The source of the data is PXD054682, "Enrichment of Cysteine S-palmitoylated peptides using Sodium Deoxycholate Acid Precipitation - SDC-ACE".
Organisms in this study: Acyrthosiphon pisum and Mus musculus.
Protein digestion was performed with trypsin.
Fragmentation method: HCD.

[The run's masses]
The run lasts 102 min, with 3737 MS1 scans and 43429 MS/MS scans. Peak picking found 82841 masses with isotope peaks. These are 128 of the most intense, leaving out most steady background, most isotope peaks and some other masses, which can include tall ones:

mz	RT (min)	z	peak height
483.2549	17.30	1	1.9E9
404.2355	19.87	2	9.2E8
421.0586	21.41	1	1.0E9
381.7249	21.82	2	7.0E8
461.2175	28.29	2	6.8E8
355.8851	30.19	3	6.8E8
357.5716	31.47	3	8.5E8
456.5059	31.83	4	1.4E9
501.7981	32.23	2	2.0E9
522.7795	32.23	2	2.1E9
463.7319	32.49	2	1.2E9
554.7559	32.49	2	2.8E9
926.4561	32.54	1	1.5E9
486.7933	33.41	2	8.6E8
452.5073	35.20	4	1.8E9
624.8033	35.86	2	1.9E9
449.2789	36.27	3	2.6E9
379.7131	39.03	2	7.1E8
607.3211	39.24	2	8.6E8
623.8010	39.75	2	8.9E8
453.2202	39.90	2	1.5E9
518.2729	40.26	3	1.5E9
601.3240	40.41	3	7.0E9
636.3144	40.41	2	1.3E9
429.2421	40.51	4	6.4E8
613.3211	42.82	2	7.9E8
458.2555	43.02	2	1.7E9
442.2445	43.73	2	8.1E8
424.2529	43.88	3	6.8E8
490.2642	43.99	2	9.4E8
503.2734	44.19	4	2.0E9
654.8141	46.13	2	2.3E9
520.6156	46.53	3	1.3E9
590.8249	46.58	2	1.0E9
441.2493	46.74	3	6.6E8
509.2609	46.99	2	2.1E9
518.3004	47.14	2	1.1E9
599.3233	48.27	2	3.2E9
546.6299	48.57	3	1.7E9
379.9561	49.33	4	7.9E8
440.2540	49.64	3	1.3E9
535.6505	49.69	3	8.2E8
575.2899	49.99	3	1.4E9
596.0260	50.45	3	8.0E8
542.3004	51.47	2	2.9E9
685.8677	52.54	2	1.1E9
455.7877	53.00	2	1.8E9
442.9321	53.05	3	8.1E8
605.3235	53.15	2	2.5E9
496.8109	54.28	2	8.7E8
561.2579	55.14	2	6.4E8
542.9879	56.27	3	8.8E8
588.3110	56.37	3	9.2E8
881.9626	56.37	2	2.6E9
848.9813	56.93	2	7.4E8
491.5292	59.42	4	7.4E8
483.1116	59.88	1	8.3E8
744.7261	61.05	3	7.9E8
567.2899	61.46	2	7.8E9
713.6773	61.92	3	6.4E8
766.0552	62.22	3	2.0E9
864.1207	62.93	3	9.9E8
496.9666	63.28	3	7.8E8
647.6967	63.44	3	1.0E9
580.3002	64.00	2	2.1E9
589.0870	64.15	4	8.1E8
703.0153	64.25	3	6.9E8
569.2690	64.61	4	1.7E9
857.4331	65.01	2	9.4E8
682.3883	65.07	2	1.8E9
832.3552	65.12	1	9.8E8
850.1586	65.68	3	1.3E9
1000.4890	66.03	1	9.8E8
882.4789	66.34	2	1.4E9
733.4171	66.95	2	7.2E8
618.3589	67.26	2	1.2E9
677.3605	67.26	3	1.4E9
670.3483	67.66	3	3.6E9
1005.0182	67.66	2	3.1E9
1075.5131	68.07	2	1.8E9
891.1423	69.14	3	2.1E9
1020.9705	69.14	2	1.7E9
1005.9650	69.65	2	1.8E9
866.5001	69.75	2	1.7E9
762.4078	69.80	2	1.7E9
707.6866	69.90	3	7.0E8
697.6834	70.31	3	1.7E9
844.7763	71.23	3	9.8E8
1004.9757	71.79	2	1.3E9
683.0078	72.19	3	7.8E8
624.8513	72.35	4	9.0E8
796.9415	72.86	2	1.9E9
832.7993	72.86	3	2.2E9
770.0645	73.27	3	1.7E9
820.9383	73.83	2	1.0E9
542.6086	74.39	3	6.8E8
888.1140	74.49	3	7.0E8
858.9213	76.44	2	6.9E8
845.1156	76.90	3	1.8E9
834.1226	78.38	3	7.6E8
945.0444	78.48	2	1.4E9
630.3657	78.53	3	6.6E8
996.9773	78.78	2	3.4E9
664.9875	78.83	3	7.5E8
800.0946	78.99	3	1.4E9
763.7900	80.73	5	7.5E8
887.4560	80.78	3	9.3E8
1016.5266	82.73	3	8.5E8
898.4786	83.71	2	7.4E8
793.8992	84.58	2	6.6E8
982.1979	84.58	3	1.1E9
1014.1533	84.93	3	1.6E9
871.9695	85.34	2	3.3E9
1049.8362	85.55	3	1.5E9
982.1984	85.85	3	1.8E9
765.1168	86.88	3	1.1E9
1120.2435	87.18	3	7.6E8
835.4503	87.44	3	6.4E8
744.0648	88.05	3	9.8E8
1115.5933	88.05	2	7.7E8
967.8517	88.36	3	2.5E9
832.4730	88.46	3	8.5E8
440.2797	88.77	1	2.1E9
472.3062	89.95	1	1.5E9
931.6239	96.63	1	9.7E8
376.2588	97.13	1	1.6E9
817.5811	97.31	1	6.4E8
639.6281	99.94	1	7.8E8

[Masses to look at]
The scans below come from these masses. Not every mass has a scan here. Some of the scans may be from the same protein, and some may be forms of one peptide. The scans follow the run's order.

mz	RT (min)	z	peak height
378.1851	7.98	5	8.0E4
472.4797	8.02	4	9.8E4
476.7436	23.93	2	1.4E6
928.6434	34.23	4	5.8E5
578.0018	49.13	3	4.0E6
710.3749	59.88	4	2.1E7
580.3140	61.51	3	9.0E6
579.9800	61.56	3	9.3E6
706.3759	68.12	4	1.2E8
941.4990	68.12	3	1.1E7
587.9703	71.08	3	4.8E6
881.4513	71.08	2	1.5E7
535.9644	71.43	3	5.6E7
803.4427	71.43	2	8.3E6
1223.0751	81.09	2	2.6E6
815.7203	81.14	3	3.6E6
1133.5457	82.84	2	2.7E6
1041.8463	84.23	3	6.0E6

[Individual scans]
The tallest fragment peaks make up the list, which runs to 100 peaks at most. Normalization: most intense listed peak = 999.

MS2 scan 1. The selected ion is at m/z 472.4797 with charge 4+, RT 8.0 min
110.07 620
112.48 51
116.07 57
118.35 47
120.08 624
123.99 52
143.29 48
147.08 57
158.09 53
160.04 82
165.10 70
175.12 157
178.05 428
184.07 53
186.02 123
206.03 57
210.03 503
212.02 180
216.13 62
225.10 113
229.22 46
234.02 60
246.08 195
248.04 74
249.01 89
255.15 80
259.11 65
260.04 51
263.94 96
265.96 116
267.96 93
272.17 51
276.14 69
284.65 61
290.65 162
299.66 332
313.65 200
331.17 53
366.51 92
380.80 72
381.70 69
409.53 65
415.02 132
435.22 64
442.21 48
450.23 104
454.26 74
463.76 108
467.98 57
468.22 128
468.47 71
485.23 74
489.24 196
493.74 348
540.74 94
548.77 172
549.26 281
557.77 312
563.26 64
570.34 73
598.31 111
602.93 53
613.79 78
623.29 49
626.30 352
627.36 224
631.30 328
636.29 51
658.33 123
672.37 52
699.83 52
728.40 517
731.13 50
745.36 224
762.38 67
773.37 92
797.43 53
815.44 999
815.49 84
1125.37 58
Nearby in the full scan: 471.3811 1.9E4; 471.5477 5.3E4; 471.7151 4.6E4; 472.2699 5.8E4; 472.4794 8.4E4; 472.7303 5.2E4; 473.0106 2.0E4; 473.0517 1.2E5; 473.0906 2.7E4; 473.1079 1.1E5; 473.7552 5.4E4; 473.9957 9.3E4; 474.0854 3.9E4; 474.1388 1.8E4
Fragment ions: 175.12 (y1 +R) | 762.38 (y6) | 381.70 (y6++) | 450.23 (y7++ +H) | 493.74 (y8++ +S) | 557.77 (y9++ +Q) | 631.30 (y10++ +F) | 699.83 (y11++ +H) | 331.17 (b3 +SSR) | 489.24 (b5 +AS) | 626.30 (b6 +H) | 313.65 (b6++) | 773.37 (b7 +F) | 563.26 (b10++ +QSH) | 158.09 (y1-NH3) | 658.33 (y5-NH3) | 745.36 (y6-NH3) | 485.23 (y8-NH3++) | 548.77 (y9-H2O++) | 549.26 (y9-NH3++) | 442.21 (b8-H2O++) | 147.08 (a2) | 598.31 (a6) | 467.98 (parent-H2O++++) | 468.22 (parent-NH3++++) | 225.10 (internal-SH) | 276.14 (internal-FQ) | 110.07 (immonium H) | 120.08 (immonium F) | 468.47 (parent-NH3++++ M+1)
Best candidate: SSRASHFQSHSSERQR
Posterior probability: 0.99
Protein: Filaggrin-2 (FLG2, Q5D862, Homo sapiens), a common contaminant

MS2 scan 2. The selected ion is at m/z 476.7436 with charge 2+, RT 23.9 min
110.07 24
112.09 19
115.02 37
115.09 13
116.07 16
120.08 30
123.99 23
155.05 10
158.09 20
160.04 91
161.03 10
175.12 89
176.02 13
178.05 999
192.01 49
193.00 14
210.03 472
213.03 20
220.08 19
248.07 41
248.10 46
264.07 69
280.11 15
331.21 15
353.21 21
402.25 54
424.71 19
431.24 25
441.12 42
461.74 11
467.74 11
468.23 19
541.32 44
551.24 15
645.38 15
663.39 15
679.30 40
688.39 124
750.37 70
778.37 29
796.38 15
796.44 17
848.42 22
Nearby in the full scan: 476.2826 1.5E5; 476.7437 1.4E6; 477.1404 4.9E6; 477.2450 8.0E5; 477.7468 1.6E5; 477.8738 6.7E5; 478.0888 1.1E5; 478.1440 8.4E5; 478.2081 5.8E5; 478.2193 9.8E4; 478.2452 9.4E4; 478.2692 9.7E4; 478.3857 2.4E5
Fragment ions: 175.12 (y1 +R) | 331.21 (y3 +GV) | 402.25 (y4 +A) | 353.21 (y6++ +FR) | 248.07 (b2 +SC(+57.02)) | 551.24 (b4 +FR) | 679.30 (b6 +AG) | 778.37 (b7 +V) | 158.09 (y1-NH3) | 541.32 (y5-NH3) | 688.39 (y6-NH3) | 848.42 (y7-NH3) | 424.71 (y7-NH3++) | 220.08 (a2) | 750.37 (a7) | 467.74 (parent-H2O++) | 468.23 (parent-NH3++) | 112.09 (immonium R-NH3) | 120.08 (immonium F)
Best candidate: SC(+57.02)FRAGVR
Posterior probability: 0.99
Protein: Phosphatidylinositol-3-phosphatase SAC1 (Sacm1l, Q9EP69)

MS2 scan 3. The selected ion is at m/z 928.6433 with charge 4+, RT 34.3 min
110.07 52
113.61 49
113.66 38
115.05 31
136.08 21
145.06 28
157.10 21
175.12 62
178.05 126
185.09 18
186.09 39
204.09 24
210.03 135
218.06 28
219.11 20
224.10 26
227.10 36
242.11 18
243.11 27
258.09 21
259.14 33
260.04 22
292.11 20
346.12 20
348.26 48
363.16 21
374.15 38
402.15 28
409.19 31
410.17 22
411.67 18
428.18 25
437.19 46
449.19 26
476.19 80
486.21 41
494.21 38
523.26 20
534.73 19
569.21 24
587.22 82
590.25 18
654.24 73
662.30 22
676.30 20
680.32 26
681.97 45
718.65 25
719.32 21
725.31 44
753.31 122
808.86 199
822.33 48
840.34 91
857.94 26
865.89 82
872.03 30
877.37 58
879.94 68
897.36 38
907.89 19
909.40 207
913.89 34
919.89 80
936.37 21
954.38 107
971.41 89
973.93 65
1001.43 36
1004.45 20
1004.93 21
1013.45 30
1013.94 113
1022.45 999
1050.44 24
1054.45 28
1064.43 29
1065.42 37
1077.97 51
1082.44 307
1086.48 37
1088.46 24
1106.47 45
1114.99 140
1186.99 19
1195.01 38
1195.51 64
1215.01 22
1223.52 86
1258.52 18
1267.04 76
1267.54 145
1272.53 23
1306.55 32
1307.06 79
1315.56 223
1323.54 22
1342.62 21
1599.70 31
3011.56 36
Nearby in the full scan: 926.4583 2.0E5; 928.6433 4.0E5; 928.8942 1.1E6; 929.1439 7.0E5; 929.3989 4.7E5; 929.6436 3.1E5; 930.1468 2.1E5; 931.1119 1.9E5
Fragment ions: 175.12 (y1 +R) | 523.26 (y5) | 680.32 (y12++) | 808.86 (y14++ +PC(+57.02)) | 865.89 (y15++ +N) | 909.40 (y16++ +S) | 973.93 (y17++ +E) | 1022.45 (y18++ +P) | 681.97 (y18+++) | 1086.48 (y19++ +Q) | 1114.99 (y20++ +G) | 1195.01 (y21++ +C(+57.02)) | 1223.52 (y22++ +G) | 1267.04 (y23++ +S) | 1315.56 (y24++ +P) | 877.37 (y24+++) | 115.05 (b2 +GG) | 243.11 (b3 +Q) | 437.19 (b5 +GH) | 494.21 (b6 +G) | 654.24 (b7 +C(+57.02)) | 753.31 (b8 +V) | 840.34 (b9 +S) | 897.36 (b10 +G) | 449.19 (b10++) | 954.38 (b11 +G) | 1082.44 (b12 +Q) | 590.25 (b13++ +P) | 1323.54 (b15 +SG) | 1342.62 (y12-NH3) | 1599.70 (y14-NH3) | 1013.45 (y18-H2O++) | 1013.94 (y18-NH3++) | 1077.97 (y19-NH3++) | 1106.47 (y20-NH3++) | 1215.01 (y22-NH3++) | 1258.52 (y23-NH3++) | 1307.06 (y24-NH3++) | 822.33 (b9-H2O) | 411.67 (b9-H2O++) | 936.37 (b11-H2O) | 1064.43 (b12-H2O) | 1065.42 (b12-NH3) | 409.19 (a5) | 725.31 (a8) | 1054.45 (a12) | 145.06 (internal-SG) | 157.10 (internal-PS-CO) | 185.09 (internal-PS) | 186.09 (internal-GQ) | 218.06 (internal-GC(+57.02)) | 224.10 (internal-PSG-H2O) | 227.10 (internal-PE) | 242.11 (internal-PSG) | 258.09 (internal-PC(+57.02)) | 346.12 (internal-C(+57.02)GQ) | 402.15 (internal-PSGC(+57.02)) | 428.18 (internal-PESN) | 587.22 (internal-PSGC(+57.02)GQ) | 110.07 (immonium H) | 136.08 (immonium Y) | 1195.51 (y21++ M+1) | 1267.54 (y23++ M+1)
Best candidate: GGQGHGC(+57.02)VSGGQPSGC(+57.02)GQPESNPC(+57.02)SQSYSQRGYGAR
Posterior probability: 0.99
Protein: Filaggrin-2 (FLG2, Q5D862, Homo sapiens), a common contaminant

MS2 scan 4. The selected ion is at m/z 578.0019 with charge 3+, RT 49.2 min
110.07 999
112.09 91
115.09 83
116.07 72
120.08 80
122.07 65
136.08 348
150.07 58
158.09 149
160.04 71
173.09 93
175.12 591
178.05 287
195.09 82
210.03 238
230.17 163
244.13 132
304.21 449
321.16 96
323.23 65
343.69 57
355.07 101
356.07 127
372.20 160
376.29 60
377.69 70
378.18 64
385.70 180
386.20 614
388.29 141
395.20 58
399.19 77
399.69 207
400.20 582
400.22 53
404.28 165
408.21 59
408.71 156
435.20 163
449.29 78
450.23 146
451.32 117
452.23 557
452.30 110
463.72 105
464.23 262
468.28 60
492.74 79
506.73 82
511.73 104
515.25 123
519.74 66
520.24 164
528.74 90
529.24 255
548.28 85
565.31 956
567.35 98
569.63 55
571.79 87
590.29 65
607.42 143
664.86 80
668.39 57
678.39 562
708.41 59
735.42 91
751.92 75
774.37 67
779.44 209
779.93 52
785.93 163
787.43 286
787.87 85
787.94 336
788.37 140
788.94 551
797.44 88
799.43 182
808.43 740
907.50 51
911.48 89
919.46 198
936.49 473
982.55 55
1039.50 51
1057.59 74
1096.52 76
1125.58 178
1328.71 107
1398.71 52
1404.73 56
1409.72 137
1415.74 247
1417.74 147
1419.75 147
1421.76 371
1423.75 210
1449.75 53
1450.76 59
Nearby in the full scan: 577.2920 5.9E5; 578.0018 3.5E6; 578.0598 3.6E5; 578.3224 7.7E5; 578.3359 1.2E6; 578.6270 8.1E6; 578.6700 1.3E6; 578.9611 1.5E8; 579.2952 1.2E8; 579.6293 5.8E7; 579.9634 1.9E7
Fragment ions: 175.12 (y1 +R) | 607.42 (y2 +K(+304.21)) | 304.21 (y2++) | 468.28 (y5++ +NVD) | 1328.71 (y8 +YTE) | 664.86 (y8++) | 404.28 (b1 +(+304.21)-V) | 567.35 (b2 +Y) | 668.39 (b3 +T) | 797.44 (b4 +E) | 911.48 (b5 +N) | 1125.58 (b7 +VD) | 779.44 (b8++ +K(+304.21)) | 158.09 (y1-NH3) | 376.29 (a1) | 112.09 (immonium R-NH3) | 136.08 (immonium Y)
Best candidate: (+304.21)-VYTENVDK(+304.21)R
Posterior probability: 0.99
Protein: Extended synaptotagmin-2 (Esyt2, Q3TZZ7)

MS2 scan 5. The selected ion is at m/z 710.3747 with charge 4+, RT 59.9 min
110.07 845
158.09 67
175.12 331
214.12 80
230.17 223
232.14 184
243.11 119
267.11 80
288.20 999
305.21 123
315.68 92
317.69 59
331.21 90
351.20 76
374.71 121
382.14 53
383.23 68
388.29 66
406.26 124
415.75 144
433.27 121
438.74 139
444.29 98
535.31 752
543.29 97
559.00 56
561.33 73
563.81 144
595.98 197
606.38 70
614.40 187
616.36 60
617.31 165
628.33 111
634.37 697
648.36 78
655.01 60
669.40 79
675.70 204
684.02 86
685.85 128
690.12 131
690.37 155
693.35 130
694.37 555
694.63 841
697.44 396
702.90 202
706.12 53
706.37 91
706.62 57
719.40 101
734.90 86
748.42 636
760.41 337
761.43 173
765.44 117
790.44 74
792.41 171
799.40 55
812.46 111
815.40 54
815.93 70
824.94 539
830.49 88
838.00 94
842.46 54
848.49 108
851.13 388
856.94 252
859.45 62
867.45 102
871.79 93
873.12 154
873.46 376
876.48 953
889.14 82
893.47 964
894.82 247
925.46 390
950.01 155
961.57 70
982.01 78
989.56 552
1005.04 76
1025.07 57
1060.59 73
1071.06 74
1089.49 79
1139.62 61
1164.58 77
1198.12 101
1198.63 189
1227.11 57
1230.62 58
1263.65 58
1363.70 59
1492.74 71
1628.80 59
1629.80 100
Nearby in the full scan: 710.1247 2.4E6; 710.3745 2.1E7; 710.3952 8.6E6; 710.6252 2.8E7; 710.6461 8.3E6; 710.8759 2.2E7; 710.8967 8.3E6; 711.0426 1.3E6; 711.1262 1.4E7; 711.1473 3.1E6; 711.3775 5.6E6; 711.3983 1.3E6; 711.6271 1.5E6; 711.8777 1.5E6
Fragment ions: 175.12 (y1 +R) | 232.14 (y2 +G) | 331.21 (y3 +V) | 444.29 (y4 +L) | 614.40 (y6 +GL) | 761.43 (y7 +M(+15.99)) | 734.90 (y10++ +C(+57.02)K(+304.21)D) | 792.41 (y11++ +D) | 856.94 (y12++ +E) | 925.46 (y13++ +H) | 617.31 (y13+++) | 406.26 (b1 +(+304.21)-T) | 535.31 (b2 +E) | 634.37 (b3 +V) | 748.42 (b4 +N) | 876.48 (b5 +Q) | 989.56 (b6 +I) | 563.81 (b7++ +H) | 628.33 (b8++ +E) | 685.85 (b9++ +D) | 982.01 (b11++ +C(+57.02)K(+304.21)) | 655.01 (b11+++) | 693.35 (b12+++ +D) | 158.09 (y1-NH3) | 697.44 (y7-CH4SO) | 812.46 (y8-CH4SO) | 702.90 (y10-CH4SO++) | 760.41 (y11-CH4SO++) | 824.94 (y12-CH4SO++) | 893.47 (y13-CH4SO++) | 616.36 (b3-H2O) | 859.45 (b5-NH3) | 606.38 (a3) | 961.57 (a6) | 694.37 (parent-CH4SO++++) | 706.12 (parent-NH3++++) | 214.12 (internal-VN) | 243.11 (internal-NQ) | 267.11 (internal-HE) | 382.14 (internal-HED) | 110.07 (immonium H) | 305.21 (whole tag) | 694.63 (parent-CH4SO++++ M+1)
Best candidate: (+304.21)-TEVNQIHEDC(+57.02)K(+304.21)DM(+15.99)GLLVGR
Posterior probability: 0.99
Protein: Alanine--glyoxylate aminotransferase 2, mitochondrial (Agxt2, Q3UEG6)
Probably co-isolated: (+304.21)-QQSAAASTDSK(+304.21)PIDASRLDLR, 4+, precursor 710.40. Ions: 288.20 (y2) | 561.33 (b2) | 648.36 (b3) | 719.40 (b4) | 830.49 (y7) | 1164.58 (b9)

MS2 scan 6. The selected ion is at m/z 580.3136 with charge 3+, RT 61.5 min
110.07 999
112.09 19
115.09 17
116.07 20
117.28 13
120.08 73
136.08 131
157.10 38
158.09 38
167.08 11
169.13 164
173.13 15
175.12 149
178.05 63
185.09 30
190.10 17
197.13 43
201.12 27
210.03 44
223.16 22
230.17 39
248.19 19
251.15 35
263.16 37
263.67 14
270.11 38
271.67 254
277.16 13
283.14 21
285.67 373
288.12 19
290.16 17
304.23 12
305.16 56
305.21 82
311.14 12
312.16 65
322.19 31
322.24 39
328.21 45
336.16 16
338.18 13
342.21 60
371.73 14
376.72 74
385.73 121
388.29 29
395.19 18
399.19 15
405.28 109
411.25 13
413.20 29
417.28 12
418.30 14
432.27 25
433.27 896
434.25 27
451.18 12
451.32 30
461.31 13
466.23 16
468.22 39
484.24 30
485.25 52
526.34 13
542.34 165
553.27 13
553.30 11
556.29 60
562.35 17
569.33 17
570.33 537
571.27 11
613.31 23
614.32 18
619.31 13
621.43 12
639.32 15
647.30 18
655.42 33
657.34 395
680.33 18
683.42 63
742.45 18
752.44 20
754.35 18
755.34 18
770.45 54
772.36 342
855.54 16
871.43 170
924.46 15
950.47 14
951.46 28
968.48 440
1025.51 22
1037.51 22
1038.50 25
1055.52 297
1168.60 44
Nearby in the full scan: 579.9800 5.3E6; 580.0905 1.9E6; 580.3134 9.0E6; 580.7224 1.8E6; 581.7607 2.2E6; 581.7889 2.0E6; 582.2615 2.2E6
Fragment ions: 175.12 (y1 +R) | 322.19 (y2 +F) | 485.25 (y3 +Y) | 556.29 (y4 +A) | 657.34 (y5 +T) | 772.36 (y6 +D) | 871.43 (y7 +V) | 968.48 (y8 +P) | 1055.52 (y9 +S) | 1168.60 (y10 +L) | 433.27 (b1 +(+304.21)-Q) | 570.33 (b2 +H) | 285.67 (b2++) | 683.42 (b3 +L) | 342.21 (b3++) | 770.45 (b4 +S) | 385.73 (b4++) | 434.25 (b5++ +P) | 158.09 (y1-NH3) | 305.16 (y2-NH3) | 468.22 (y3-NH3) | 639.32 (y5-H2O) | 754.35 (y6-H2O) | 755.34 (y6-NH3) | 950.47 (y8-H2O) | 951.46 (y8-NH3) | 1037.51 (y9-H2O) | 553.30 (b2-NH3) | 277.16 (b2-NH3++) | 752.44 (b4-H2O) | 376.72 (b4-H2O++) | 405.28 (a1) | 542.34 (a2) | 655.42 (a3) | 742.45 (a4) | 157.10 (internal-SP-CO) | 167.08 (internal-SP-H2O) | 169.13 (internal-PV-CO) | 173.13 (internal-LS-CO) | 185.09 (internal-SP) | 197.13 (internal-PV) | 201.12 (internal-LS) | 223.16 (internal-HL-CO) | 251.15 (internal-HL) | 270.11 (internal-DTA-H2O) | 283.14 (internal-YF-CO) | 288.12 (internal-DTA) | 311.14 (internal-YF) | 312.16 (internal-PVD) | 336.16 (internal-TAY) | 338.18 (internal-HLS) | 399.19 (internal-SPVD) | 413.20 (internal-PVDT) | 451.18 (internal-DTAY) | 484.24 (internal-PVDTA) | 647.30 (internal-PVDTAY) | 110.07 (immonium H) | 112.09 (immonium R-NH3) | 120.08 (immonium F) | 136.08 (immonium Y) | 305.21 (whole tag) | 1038.50 (y9-H2O M+1)
Best candidate: (+304.21)-QHLSPVDTAYFR at M+1
Posterior probability: 0.99
Protein: Alanine--glyoxylate aminotransferase 2, mitochondrial (Agxt2, Q3UEG6)

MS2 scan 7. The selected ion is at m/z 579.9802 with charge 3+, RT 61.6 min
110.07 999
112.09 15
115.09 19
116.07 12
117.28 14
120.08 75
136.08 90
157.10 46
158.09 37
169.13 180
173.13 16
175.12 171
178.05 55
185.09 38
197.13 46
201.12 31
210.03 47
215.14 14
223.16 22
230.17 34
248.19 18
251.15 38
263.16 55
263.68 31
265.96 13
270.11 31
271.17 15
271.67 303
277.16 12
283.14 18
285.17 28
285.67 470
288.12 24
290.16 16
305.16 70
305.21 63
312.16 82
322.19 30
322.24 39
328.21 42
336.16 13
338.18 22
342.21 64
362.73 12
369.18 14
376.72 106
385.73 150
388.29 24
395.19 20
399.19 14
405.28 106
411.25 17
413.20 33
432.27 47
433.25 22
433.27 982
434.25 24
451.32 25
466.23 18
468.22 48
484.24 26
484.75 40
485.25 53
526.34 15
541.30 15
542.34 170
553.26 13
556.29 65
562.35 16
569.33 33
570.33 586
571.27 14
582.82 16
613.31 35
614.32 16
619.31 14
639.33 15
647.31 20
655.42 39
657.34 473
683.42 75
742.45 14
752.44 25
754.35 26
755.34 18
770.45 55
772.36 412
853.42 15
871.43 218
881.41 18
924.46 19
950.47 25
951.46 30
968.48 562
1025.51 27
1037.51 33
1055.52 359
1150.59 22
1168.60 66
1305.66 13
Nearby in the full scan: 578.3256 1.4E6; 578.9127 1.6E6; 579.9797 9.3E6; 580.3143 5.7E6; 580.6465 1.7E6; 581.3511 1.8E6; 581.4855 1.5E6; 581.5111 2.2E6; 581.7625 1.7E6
Fragment ions: 175.12 (y1 +R) | 322.19 (y2 +F) | 485.25 (y3 +Y) | 556.29 (y4 +A) | 657.34 (y5 +T) | 772.36 (y6 +D) | 871.43 (y7 +V) | 968.48 (y8 +P) | 484.75 (y8++) | 1055.52 (y9 +S) | 1168.60 (y10 +L) | 1305.66 (y11 +H) | 433.27 (b1 +(+304.21)-Q) | 570.33 (b2 +H) | 285.67 (b2++) | 683.42 (b3 +L) | 342.21 (b3++) | 770.45 (b4 +S) | 385.73 (b4++) | 434.25 (b5++ +P) | 541.30 (b7++ +VD) | 158.09 (y1-NH3) | 305.16 (y2-NH3) | 468.22 (y3-NH3) | 639.33 (y5-H2O) | 754.35 (y6-H2O) | 755.34 (y6-NH3) | 853.42 (y7-H2O) | 950.47 (y8-H2O) | 951.46 (y8-NH3) | 1037.51 (y9-H2O) | 1150.59 (y10-H2O) | 277.16 (b2-NH3++) | 752.44 (b4-H2O) | 376.72 (b4-H2O++) | 582.82 (b8-H2O++) | 405.28 (a1) | 542.34 (a2) | 655.42 (a3) | 742.45 (a4) | 157.10 (internal-SP-CO) | 169.13 (internal-PV-CO) | 173.13 (internal-LS-CO) | 185.09 (internal-SP) | 197.13 (internal-PV) | 201.12 (internal-LS) | 223.16 (internal-HL-CO) | 251.15 (internal-HL) | 270.11 (internal-DTA-H2O) | 288.12 (internal-DTA) | 312.16 (internal-PVD) | 336.16 (internal-TAY) | 338.18 (internal-HLS) | 399.19 (internal-SPVD) | 413.20 (internal-PVDT) | 484.24 (internal-PVDTA) | 647.31 (internal-PVDTAY) | 110.07 (immonium H) | 112.09 (immonium R-NH3) | 120.08 (immonium F) | 136.08 (immonium Y) | 305.21 (whole tag)
Best candidate: (+304.21)-QHLSPVDTAYFR
Posterior probability: 0.99
Protein: Alanine--glyoxylate aminotransferase 2, mitochondrial (Agxt2, Q3UEG6)

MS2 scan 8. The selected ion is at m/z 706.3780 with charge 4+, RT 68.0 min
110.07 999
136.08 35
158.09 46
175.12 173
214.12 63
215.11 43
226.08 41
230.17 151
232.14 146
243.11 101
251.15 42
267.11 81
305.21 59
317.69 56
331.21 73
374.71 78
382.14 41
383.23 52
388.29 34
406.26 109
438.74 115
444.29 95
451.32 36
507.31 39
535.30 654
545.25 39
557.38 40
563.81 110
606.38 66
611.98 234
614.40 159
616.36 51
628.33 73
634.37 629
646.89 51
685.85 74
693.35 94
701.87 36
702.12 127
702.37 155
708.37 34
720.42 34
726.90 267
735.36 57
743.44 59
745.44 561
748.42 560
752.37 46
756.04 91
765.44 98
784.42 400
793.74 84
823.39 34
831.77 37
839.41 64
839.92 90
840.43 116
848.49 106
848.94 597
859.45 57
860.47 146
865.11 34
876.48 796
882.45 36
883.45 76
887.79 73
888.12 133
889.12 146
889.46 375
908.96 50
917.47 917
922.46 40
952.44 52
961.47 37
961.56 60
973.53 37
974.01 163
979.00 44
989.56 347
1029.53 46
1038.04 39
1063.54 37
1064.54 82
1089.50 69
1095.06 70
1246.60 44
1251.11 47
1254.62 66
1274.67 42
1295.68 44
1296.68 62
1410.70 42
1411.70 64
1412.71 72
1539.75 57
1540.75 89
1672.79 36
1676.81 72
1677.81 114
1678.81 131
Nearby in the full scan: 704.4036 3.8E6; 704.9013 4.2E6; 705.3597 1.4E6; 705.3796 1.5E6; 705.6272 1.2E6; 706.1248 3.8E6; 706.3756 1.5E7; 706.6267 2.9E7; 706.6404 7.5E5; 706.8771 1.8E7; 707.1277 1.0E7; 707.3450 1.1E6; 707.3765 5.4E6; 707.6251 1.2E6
Against scan 5, the neutral mass is about 15.99 Da lighter. Shared peaks include scan 5's b8++, b9++, b12+++, y1, y2, y3, y4 and y6. Shifted by that mass, divided by the ion's charge: that scan's y7 to 745.44, y10++ to 726.90, y11++ to 784.42, y12++ to 848.94, y13++ to 917.47.
Fragment ions: 175.12 (y1 +R) | 232.14 (y2 +G) | 331.21 (y3 +V) | 444.29 (y4 +L) | 557.38 (y5 +L) | 614.40 (y6 +G) | 745.44 (y7 +M) | 860.47 (y8 +D) | 646.89 (y9++ +K(+304.21)) | 726.90 (y10++ +C(+57.02)) | 784.42 (y11++ +D) | 848.94 (y12++ +E) | 917.47 (y13++ +H) | 611.98 (y13+++) | 974.01 (y14++ +I) | 1038.04 (y15++ +Q) | 1095.06 (y16++ +N) | 406.26 (b1 +(+304.21)-T) | 535.30 (b2 +E) | 634.37 (b3 +V) | 748.42 (b4 +N) | 876.48 (b5 +Q) | 989.56 (b6 +I) | 563.81 (b7++ +H) | 628.33 (b8++ +E) | 685.85 (b9++ +D) | 693.35 (b12+++ +C(+57.02)K(+304.21)D) | 756.04 (b14+++ +MG) | 793.74 (b15+++ +L) | 158.09 (y1-NH3) | 215.11 (y2-NH3) | 840.43 (y12-NH3++) | 908.96 (y13-NH3++) | 1029.53 (y15-NH3++) | 616.36 (b3-H2O) | 859.45 (b5-NH3) | 507.31 (a2) | 606.38 (a3) | 720.42 (a4) | 961.56 (a6) | 701.87 (parent-H2O++++) | 702.12 (parent-NH3++++) | 214.12 (internal-VN) | 243.11 (internal-NQ) | 251.15 (internal-IH) | 267.11 (internal-HE) | 382.14 (internal-HED) | 708.37 (internal-DC(+57.02)K(+304.21)) | 823.39 (internal-DC(+57.02)K(+304.21)D) | 839.41 (internal-C(+57.02)K(+304.21)DM) | 110.07 (immonium H) | 305.21 (whole tag) | 702.37 (parent-NH3++++ M+1)
Best candidate: (+304.21)-TEVNQIHEDC(+57.02)K(+304.21)DMGLLVGR
Posterior probability: 0.99
Protein: Alanine--glyoxylate aminotransferase 2, mitochondrial (Agxt2, Q3UEG6)

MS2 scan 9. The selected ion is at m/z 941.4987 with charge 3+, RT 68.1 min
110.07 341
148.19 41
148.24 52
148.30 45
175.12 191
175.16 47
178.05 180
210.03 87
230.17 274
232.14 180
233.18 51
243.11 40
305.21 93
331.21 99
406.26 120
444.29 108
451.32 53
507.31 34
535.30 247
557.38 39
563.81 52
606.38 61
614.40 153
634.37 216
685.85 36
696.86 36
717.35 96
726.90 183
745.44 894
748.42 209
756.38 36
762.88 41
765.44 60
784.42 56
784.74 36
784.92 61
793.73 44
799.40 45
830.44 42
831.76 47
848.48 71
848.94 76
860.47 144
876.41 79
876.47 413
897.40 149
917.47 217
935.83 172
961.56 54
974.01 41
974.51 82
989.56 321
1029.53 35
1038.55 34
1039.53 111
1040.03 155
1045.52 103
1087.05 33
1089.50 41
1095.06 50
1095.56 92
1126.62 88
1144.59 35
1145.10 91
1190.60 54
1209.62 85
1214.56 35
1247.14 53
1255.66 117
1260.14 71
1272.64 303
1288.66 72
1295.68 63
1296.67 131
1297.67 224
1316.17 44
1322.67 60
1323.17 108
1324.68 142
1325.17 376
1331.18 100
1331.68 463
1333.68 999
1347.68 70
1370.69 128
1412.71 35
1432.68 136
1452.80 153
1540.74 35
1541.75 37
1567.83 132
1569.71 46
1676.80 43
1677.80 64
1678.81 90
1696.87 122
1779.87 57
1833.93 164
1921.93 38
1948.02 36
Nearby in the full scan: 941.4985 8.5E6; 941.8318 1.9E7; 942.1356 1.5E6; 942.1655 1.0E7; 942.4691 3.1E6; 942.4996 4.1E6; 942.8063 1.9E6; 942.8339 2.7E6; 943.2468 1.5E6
Same neutral mass as scan 8, in a different charge state and at about the same time. The peaks in common include scan 8's y7, y8, y10++, y11++, y12++, y13++, y14++ and y16++.
Fragment ions: 175.12 (y1 +R) | 232.14 (y2 +G) | 331.21 (y3 +V) | 444.29 (y4 +L) | 557.38 (y5 +L) | 614.40 (y6 +G) | 745.44 (y7 +M) | 860.47 (y8 +D) | 1452.80 (y10 +C(+57.02)K(+304.21)) | 726.90 (y10++) | 1567.83 (y11 +D) | 784.42 (y11++) | 1696.87 (y12 +E) | 848.94 (y12++) | 1833.93 (y13 +H) | 917.47 (y13++) | 974.01 (y14++ +I) | 1095.06 (y16++ +NQ) | 1144.59 (y17++ +V) | 406.26 (b1 +(+304.21)-T) | 535.30 (b2 +E) | 634.37 (b3 +V) | 748.42 (b4 +N) | 876.47 (b5 +Q) | 989.56 (b6 +I) | 1126.62 (b7 +H) | 563.81 (b7++) | 1255.66 (b8 +E) | 1370.69 (b9 +D) | 685.85 (b9++) | 1039.53 (b12++ +C(+57.02)K(+304.21)D) | 1324.68 (b18++) | 1029.53 (y15-NH3++) | 1316.17 (b18-NH3++) | 507.31 (a2) | 606.38 (a3) | 848.48 (a5) | 961.56 (a6) | 935.83 (parent-NH3+++) | 243.11 (internal-NQ) | 110.07 (immonium H) | 305.21 (whole tag) | 784.92 (y11++ M+1) | 974.51 (y14++ M+1) | 1040.03 (b12++ M+1) | 1095.56 (y16++ M+1) | 1145.10 (y17++ M+1) | 1325.17 (b18++ M+1)
Best candidate: (+304.21)-TEVNQIHEDC(+57.02)K(+304.21)DMGLLVGR
Posterior probability: 0.99
Protein: Alanine--glyoxylate aminotransferase 2, mitochondrial (Agxt2, Q3UEG6)

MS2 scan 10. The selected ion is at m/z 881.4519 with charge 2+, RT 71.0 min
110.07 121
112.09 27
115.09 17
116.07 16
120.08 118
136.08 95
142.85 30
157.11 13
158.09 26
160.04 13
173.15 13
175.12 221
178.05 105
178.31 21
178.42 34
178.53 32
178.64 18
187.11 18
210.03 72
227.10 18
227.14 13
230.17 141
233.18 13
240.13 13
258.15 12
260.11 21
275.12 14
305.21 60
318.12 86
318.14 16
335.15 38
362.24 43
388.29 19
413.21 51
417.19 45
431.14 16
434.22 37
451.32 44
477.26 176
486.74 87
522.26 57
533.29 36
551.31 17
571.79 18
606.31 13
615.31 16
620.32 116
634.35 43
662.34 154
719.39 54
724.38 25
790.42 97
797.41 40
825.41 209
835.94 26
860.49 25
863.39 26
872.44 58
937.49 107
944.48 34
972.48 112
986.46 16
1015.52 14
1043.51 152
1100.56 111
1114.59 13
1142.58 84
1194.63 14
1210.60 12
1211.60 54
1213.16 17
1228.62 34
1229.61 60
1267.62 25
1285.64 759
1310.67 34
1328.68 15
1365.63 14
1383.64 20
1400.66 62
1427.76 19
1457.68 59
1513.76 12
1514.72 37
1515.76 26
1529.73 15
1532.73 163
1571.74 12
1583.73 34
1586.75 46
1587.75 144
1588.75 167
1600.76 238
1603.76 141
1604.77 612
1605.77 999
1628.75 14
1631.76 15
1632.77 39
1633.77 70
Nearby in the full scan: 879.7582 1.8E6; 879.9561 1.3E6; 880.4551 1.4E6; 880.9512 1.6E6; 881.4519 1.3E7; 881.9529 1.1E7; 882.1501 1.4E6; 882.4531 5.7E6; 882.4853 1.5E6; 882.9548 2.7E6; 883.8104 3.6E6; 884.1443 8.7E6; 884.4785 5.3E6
Fragment ions: 175.12 (y1 +R) | 335.15 (y2 +C(+57.02)) | 434.22 (y3 +V) | 533.29 (y4 +V) | 620.32 (y5 +S) | 719.39 (y6 +V) | 790.42 (y7 +A) | 937.49 (y8 +F) | 1100.56 (y9 +Y) | 1228.62 (y10 +Q) | 1285.64 (y11 +G) | 1400.66 (y12 +D) | 362.24 (b1 +(+304.21)-G) | 477.26 (b2 +D) | 662.34 (b4 +GQ) | 825.41 (b5 +Y) | 972.48 (b6 +F) | 1043.51 (b7 +A) | 1142.58 (b8 +V) | 1229.61 (b9 +S) | 1328.68 (b10 +V) | 1427.76 (b11 +V) | 157.11 (y1-H2O) | 158.09 (y1-NH3) | 318.12 (y2-NH3) | 417.19 (y3-NH3) | 1210.60 (y10-H2O) | 1267.62 (y11-H2O) | 1383.64 (y12-NH3) | 1211.60 (b9-H2O) | 1310.67 (b10-H2O) | 634.35 (a4) | 797.41 (a5) | 944.48 (a6) | 1015.52 (a7) | 1114.59 (a8) | 872.44 (parent-H2O++) | 187.11 (internal-VS) | 240.13 (internal-AVS-H2O) | 258.15 (internal-AVS) | 260.11 (internal-VC(+57.02)) | 112.09 (immonium R-NH3) | 120.08 (immonium F) | 136.08 (immonium Y) | 305.21 (whole tag)
Best candidate: (+304.21)-GDGQYFAVSVVC(+57.02)R
Posterior probability: 0.99
Protein: Elongator complex protein 1 (Elp1, Q7TT37)

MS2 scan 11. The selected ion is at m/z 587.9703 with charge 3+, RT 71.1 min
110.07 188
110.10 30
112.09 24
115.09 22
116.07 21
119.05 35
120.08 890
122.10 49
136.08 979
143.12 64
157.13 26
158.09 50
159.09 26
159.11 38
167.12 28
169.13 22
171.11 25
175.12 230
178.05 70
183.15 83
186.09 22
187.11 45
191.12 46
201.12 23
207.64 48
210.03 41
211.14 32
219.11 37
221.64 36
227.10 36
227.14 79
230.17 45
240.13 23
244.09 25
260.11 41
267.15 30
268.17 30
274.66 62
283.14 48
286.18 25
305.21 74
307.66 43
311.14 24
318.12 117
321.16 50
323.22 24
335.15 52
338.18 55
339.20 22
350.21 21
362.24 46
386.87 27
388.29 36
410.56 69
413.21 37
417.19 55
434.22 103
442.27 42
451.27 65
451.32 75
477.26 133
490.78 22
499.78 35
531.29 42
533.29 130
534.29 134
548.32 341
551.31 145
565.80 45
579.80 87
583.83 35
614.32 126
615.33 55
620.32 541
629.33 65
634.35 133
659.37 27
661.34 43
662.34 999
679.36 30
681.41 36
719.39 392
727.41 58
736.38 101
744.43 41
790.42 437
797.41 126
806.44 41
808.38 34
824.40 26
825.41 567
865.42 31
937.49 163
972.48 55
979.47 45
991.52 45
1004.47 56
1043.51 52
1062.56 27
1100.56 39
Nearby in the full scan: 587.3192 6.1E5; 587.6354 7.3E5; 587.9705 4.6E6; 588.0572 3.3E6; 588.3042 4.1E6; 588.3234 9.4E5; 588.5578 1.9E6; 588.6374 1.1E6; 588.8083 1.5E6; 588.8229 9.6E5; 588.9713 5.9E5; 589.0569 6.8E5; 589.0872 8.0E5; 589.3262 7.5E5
Same neutral mass as scan 10, at another charge and at about the same time. Recurring here: that scan's y2, y3, y4, y5, y6, y7, y8 and y9.
Fragment ions: 175.12 (y1 +R) | 335.15 (y2 +C(+57.02)) | 434.22 (y3 +V) | 533.29 (y4 +V) | 620.32 (y5 +S) | 719.39 (y6 +V) | 790.42 (y7 +A) | 937.49 (y8 +F) | 1100.56 (y9 +Y) | 362.24 (b1 +(+304.21)-G) | 477.26 (b2 +D) | 534.29 (b3 +G) | 662.34 (b4 +Q) | 825.41 (b5 +Y) | 972.48 (b6 +F) | 1043.51 (b7 +A) | 158.09 (y1-NH3) | 318.12 (y2-NH3) | 417.19 (y3-NH3) | 808.38 (b5-NH3) | 634.35 (a4) | 797.41 (a5) | 143.12 (internal-AV-CO) | 159.11 (internal-VS-CO) | 171.11 (internal-AV) | 186.09 (internal-GQ) | 187.11 (internal-VS) | 191.12 (internal-FA-CO) | 219.11 (internal-FA) | 260.11 (internal-VC(+57.02)) | 268.17 (internal-VSV-H2O) | 283.14 (internal-YF-CO) | 286.18 (internal-VSV) | 311.14 (internal-YF) | 112.09 (immonium R-NH3) | 120.08 (immonium F) | 136.08 (immonium Y) | 305.21 (whole tag)
Best candidate: (+304.21)-GDGQYFAVSVVC(+57.02)R
Posterior probability: 0.99
Protein: Elongator complex protein 1 (Elp1, Q7TT37)

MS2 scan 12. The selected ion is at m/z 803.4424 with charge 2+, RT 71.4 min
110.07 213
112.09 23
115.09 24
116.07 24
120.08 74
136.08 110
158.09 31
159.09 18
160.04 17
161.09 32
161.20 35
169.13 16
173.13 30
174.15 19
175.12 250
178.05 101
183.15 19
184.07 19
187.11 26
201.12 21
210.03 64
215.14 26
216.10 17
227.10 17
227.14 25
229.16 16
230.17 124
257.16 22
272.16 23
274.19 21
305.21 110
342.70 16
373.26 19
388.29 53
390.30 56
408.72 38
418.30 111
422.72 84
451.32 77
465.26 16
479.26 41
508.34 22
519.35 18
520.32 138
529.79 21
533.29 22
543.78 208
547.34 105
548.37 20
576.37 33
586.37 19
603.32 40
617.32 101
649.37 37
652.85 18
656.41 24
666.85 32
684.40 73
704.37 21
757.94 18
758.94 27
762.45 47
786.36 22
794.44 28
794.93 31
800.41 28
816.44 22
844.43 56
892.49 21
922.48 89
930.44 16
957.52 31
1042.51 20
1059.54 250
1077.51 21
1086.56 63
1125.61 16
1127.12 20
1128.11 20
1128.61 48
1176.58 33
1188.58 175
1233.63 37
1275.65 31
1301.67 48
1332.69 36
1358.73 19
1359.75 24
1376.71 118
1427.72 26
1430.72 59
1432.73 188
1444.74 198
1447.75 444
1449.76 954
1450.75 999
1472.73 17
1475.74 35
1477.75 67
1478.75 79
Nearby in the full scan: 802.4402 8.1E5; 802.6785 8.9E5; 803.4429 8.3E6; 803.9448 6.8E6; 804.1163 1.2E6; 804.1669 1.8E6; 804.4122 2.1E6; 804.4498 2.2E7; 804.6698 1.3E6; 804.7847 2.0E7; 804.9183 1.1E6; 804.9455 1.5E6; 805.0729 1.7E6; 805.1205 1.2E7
Fragment ions: 175.12 (y1 +R) | 274.19 (y2 +V) | 373.26 (y3 +V) | 520.32 (y4 +F) | 649.37 (y5 +E) | 762.45 (y6 +I) | 922.48 (y7 +C(+57.02)) | 1059.54 (y8 +H) | 1188.58 (y9 +E) | 418.30 (b1 +(+304.21)-L) | 547.34 (b2 +E) | 684.40 (b3 +H) | 844.43 (b4 +C(+57.02)) | 957.52 (b5 +I) | 479.26 (b5++) | 1086.56 (b6 +E) | 543.78 (b6++) | 1233.63 (b7 +F) | 617.32 (b7++) | 1332.69 (b8 +V) | 666.85 (b8++) | 158.09 (y1-NH3) | 257.16 (y2-NH3) | 1042.51 (y8-NH3) | 390.30 (a1) | 519.35 (a2) | 656.41 (a3) | 816.44 (a4) | 794.44 (parent-H2O++) | 794.93 (parent-NH3++) | 110.07 (immonium H) | 112.09 (immonium R-NH3) | 120.08 (immonium F) | 305.21 (whole tag)
Best candidate: (+304.21)-LEHC(+57.02)IEFVVR
Posterior probability: 0.99
Protein: NT-3 growth factor receptor (Ntrk3, Q6VNS1)

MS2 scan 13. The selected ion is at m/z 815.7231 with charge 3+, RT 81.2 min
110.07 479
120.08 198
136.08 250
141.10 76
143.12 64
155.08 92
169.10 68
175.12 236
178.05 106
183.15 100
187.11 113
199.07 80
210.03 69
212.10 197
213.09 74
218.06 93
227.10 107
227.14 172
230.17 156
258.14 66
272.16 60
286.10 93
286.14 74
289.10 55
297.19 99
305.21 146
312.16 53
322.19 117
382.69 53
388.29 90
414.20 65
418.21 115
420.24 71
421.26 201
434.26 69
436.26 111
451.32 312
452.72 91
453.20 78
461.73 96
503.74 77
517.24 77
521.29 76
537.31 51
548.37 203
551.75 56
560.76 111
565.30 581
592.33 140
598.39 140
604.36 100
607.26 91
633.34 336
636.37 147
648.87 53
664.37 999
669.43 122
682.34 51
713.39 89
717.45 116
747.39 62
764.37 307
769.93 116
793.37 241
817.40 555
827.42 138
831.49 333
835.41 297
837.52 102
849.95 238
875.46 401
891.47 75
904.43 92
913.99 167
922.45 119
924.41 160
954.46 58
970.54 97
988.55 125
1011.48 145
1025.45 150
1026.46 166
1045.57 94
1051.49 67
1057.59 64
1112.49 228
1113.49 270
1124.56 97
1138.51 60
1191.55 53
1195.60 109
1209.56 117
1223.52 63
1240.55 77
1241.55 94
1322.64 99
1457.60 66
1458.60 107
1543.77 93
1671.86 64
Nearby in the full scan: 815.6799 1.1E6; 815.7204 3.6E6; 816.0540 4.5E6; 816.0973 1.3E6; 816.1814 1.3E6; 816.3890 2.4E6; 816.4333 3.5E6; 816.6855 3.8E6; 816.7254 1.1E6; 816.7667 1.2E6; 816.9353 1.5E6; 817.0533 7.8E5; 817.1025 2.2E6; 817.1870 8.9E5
Fragment ions: 175.12 (y1 +R) | 322.19 (y2 +F) | 421.26 (y3 +V) | 633.34 (y5 +PD) | 793.37 (y6 +C(+57.02)) | 924.41 (y7 +M) | 1025.45 (y8 +T) | 1112.49 (y9 +S) | 1240.55 (y10 +Q) | 1457.60 (y12 +GC(+57.02)) | 436.26 (b1 +(+304.21)-M) | 565.30 (b2 +E) | 664.37 (b3 +V) | 875.46 (b6 +PGG) | 988.55 (b7 +I) | 1045.57 (b8 +G) | 1223.52 (y10-NH3) | 970.54 (b7-H2O) | 537.31 (a2) | 636.37 (a3) | 212.10 (internal-PGG) | 312.16 (internal-PDV) | 120.08 (immonium F) | 305.21 (whole tag) | 1026.46 (y8 M+1) | 1113.49 (y9 M+1) | 1241.55 (y10 M+1) | 1458.60 (y12 M+1)
Best candidate: (+304.21)-MEVPGGIGC(+57.02)QSTMC(+57.02)PDVFR
Posterior probability: 0.90
Protein: Alanine--glyoxylate aminotransferase 2, mitochondrial (Agxt2, Q3UEG6)

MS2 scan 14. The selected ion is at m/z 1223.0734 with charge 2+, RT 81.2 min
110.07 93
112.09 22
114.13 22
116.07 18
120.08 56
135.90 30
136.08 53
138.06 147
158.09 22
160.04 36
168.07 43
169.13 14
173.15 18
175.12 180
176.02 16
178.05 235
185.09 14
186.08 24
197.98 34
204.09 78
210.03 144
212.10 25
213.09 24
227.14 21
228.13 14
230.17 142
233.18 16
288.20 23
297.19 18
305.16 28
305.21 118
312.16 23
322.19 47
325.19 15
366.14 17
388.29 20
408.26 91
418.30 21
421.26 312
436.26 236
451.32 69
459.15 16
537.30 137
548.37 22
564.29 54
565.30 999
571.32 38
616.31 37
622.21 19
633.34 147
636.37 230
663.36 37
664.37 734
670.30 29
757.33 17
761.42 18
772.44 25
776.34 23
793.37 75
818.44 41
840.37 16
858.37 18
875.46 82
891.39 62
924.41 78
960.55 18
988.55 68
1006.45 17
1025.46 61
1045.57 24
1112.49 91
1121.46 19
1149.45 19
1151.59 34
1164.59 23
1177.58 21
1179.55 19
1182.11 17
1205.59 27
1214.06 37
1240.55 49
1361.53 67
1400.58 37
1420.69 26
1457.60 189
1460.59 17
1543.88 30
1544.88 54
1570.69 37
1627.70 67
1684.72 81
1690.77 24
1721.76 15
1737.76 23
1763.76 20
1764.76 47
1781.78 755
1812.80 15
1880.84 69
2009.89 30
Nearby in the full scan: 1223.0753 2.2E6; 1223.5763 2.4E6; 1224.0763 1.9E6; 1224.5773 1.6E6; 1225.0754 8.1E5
The same neutral mass as scan 13, in a different charge state and at about the same time. The peaks in common include that scan's y3, y5, y6, y7, y8, y9, y10 and y12.
Fragment ions: 175.12 (y1 +R) | 322.19 (y2 +F) | 421.26 (y3 +V) | 633.34 (y5 +PD) | 793.37 (y6 +C(+57.02)) | 924.41 (y7 +M) | 1025.46 (y8 +T) | 1112.49 (y9 +S) | 1240.55 (y10 +Q) | 1400.58 (y11 +C(+57.02)) | 1457.60 (y12 +G) | 1570.69 (y13 +I) | 1627.70 (y14 +G) | 1684.72 (y15 +G) | 1781.78 (y16 +P) | 891.39 (y16++) | 1880.84 (y17 +V) | 2009.89 (y18 +E) | 436.26 (b1 +(+304.21)-M) | 565.30 (b2 +E) | 664.37 (b3 +V) | 761.42 (b4 +P) | 818.44 (b5 +G) | 875.46 (b6 +G) | 988.55 (b7 +I) | 1045.57 (b8 +G) | 1205.59 (b9 +C(+57.02)) | 1420.69 (b11 +QS) | 1812.80 (b14 +TMC(+57.02)) | 158.09 (y1-NH3) | 305.16 (y2-NH3) | 616.31 (y5-NH3) | 776.34 (y6-NH3) | 1763.76 (y16-H2O) | 1764.76 (y16-NH3) | 408.26 (a1) | 537.30 (a2) | 636.37 (a3) | 960.55 (a7) | 1214.06 (parent-H2O++) | 185.09 (internal-PD-CO) | 212.10 (internal-PGG) | 213.09 (internal-PD) | 228.13 (internal-GGI) | 312.16 (internal-PDV) | 325.19 (internal-PGGI) | 112.09 (immonium R-NH3) | 120.08 (immonium F) | 305.21 (whole tag)
Best candidate: (+304.21)-MEVPGGIGC(+57.02)QSTMC(+57.02)PDVFR
Posterior probability: 0.99
Protein: Alanine--glyoxylate aminotransferase 2, mitochondrial (Agxt2, Q3UEG6)

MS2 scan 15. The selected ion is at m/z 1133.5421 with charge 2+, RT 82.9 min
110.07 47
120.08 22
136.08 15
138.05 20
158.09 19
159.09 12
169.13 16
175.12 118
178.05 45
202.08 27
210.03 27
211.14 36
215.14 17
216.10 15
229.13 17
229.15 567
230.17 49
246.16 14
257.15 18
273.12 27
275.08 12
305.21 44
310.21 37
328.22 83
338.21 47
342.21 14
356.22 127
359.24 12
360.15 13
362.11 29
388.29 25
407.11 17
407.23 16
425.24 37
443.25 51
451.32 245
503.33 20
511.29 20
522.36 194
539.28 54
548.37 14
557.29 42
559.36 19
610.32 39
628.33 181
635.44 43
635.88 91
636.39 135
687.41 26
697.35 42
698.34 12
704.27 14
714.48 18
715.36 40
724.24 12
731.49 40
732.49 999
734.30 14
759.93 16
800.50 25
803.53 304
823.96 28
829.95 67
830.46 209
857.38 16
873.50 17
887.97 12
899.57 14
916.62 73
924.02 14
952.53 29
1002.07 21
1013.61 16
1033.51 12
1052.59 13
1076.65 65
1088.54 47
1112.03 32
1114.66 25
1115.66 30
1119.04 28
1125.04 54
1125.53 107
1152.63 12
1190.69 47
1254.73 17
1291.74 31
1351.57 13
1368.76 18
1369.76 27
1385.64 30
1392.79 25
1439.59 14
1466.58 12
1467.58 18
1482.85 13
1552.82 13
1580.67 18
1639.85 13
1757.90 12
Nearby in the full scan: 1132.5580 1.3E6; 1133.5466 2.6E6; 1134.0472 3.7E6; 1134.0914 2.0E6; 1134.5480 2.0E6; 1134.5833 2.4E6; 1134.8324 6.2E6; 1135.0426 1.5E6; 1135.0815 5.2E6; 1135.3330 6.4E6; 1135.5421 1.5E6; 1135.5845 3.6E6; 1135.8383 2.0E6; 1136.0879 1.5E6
Fragment ions: 175.12 (y1 +R) | 246.16 (y2 +A) | 359.24 (y3 +L) | 559.36 (y5 +SL) | 687.41 (y6 +Q) | 800.50 (y7 +I) | 899.57 (y8 +V) | 1013.61 (y9 +N) | 1114.66 (y10 +T) | 635.88 (y11++ +R) | 829.95 (y14++ +C(+57.02)LD) | 202.08 (b2 +SN) | 362.11 (b3 +C(+57.02)) | 1466.58 (b12) | 158.09 (y1-NH3) | 229.13 (y2-NH3) | 342.21 (y3-NH3) | 1368.76 (y12-NH3) | 636.39 (y11++ M+1) | 1115.66 (y10 M+1) | 1369.76 (y12-NH3 M+1) | 1467.58 (b12 M+1)
Best candidate: SNC(+57.02)MDC(+57.02)LDRTNVIQSLLAR
Posterior probability: 0.90
Protein: Phosphatidylinositol-3-phosphatase SAC1 (Sacm1l, Q9EP69)

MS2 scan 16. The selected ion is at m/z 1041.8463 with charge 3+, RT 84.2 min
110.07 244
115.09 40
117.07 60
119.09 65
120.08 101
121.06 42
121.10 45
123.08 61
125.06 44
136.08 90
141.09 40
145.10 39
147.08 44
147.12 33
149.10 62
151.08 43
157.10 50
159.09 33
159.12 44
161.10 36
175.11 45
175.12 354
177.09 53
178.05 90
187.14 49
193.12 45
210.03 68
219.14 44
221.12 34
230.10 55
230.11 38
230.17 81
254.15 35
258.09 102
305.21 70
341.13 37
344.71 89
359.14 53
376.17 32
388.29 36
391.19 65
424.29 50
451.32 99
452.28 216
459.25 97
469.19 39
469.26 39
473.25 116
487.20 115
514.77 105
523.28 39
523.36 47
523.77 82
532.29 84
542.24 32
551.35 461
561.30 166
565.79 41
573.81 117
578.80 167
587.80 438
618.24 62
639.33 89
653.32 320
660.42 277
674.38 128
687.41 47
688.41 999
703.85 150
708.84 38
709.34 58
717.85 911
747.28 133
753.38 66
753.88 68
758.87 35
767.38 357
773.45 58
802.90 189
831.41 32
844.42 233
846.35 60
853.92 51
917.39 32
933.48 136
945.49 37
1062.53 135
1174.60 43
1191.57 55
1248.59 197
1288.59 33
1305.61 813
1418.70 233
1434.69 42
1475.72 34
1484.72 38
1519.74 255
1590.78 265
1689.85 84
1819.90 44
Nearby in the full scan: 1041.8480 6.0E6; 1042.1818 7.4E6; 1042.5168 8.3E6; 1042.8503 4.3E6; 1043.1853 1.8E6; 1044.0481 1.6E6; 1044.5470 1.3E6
Fragment ions: 175.12 (y1 +R) | 391.19 (y3 +TD) | 561.30 (y5 +GL) | 674.38 (y6 +L) | 773.45 (y7 +V) | 933.48 (y8 +C(+57.02)) | 1062.53 (y9 +E) | 1191.57 (y10 +E) | 1248.59 (y11 +G) | 1305.61 (y12 +G) | 1418.70 (y13 +I) | 1519.74 (y14 +T) | 1590.78 (y15 +A) | 1689.85 (y16 +V) | 452.28 (b1 +(+304.21)-F) | 551.35 (b2 +V) | 688.41 (b3 +H) | 344.71 (b3++) | 945.49 (b5 +PC(+57.02)) | 473.25 (b5++) | 523.77 (b6++ +T) | 1174.60 (b7 +Q) | 587.80 (b7++) | 653.32 (b8++ +M) | 1434.69 (b9 +E) | 717.85 (b9++) | 767.38 (b10++ +V) | 802.90 (b11++ +A) | 514.77 (b6-H2O++) | 578.80 (b7-H2O++) | 708.84 (b9-H2O++) | 709.34 (b9-NH3++) | 758.87 (b10-NH3++) | 844.42 (b12-H2O++) | 424.29 (a1) | 523.36 (a2) | 660.42 (a3) | 230.10 (internal-PC(+57.02)-CO) | 230.11 (internal-TQ) | 258.09 (internal-PC(+57.02)) | 341.13 (internal-PC(+57.02)T-H2O) | 359.14 (internal-PC(+57.02)T) | 487.20 (internal-PC(+57.02)TQ) | 618.24 (internal-PC(+57.02)TQM) | 747.28 (internal-PC(+57.02)TQME) | 110.07 (immonium H) | 120.08 (immonium F) | 305.21 (whole tag)
Best candidate: (+304.21)-FVHPC(+57.02)TQMEVATIGGEEC(+57.02)VLGLTDR
Posterior probability: 0.99
Protein: Elongator complex protein 1 (Elp1, Q7TT37)

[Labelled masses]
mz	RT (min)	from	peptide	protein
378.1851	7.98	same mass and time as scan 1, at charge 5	SSRASHFQSHSSERQR	FLG2 of Homo sapiens, a contaminant
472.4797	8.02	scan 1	SSRASHFQSHSSERQR	FLG2 of Homo sapiens, a contaminant
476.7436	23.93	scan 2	SC(+57.02)FRAGVR	Sacm1l
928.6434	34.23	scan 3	GGQGHGC(+57.02)VSGGQPSGC(+57.02)GQPESNPC(+57.02)SQSYSQRGYGAR	FLG2 of Homo sapiens, a contaminant
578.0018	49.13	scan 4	(+304.21)-VYTENVDK(+304.21)R	Esyt2
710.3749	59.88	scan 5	(+304.21)-TEVNQIHEDC(+57.02)K(+304.21)DM(+15.99)GLLVGR	Agxt2
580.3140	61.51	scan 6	(+304.21)-QHLSPVDTAYFR at M+1	Agxt2
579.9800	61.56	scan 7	(+304.21)-QHLSPVDTAYFR	Agxt2
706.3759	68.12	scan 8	(+304.21)-TEVNQIHEDC(+57.02)K(+304.21)DMGLLVGR	Agxt2
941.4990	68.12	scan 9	(+304.21)-TEVNQIHEDC(+57.02)K(+304.21)DMGLLVGR	Agxt2
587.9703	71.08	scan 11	(+304.21)-GDGQYFAVSVVC(+57.02)R	Elp1
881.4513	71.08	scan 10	(+304.21)-GDGQYFAVSVVC(+57.02)R	Elp1
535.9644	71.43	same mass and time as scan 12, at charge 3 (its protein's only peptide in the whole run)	(+304.21)-LEHC(+57.02)IEFVVR	Ntrk3 (rests on one peptide)
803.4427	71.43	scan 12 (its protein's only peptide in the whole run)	(+304.21)-LEHC(+57.02)IEFVVR	Ntrk3 (rests on one peptide)
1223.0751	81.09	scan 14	(+304.21)-MEVPGGIGC(+57.02)QSTMC(+57.02)PDVFR	Agxt2
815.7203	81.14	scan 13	(+304.21)-MEVPGGIGC(+57.02)QSTMC(+57.02)PDVFR	Agxt2
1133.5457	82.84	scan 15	SNC(+57.02)MDC(+57.02)LDRTNVIQSLLAR	Sacm1l
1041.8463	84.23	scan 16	(+304.21)-FVHPC(+57.02)TQMEVATIGGEEC(+57.02)VLGLTDR	Elp1

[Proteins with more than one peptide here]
- Scans 1 and 3: 2 peptides of Filaggrin-2 (FLG2, Q5D862, Homo sapiens), a common contaminant. These scans cover residues 323-358 and 2322-2337 of its 2391 residues.
- Scans 2 and 15: 2 peptides of Phosphatidylinositol-3-phosphatase SAC1 (Sacm1l, Q9EP69). These scans cover residues 215-222 and 387-405 of its 587 residues.
- Scans 5, 6, 7, 8, 9, 13 and 14: 3 peptides of Alanine--glyoxylate aminotransferase 2, mitochondrial (Agxt2, Q3UEG6). These scans cover residues 71-82, 214-232 and 454-472 of its 513 residues.
- Scans 10, 11 and 16: 2 peptides of Elongator complex protein 1 (Elp1, Q7TT37). These scans cover residues 202-214 and 604-628 of its 1333 residues.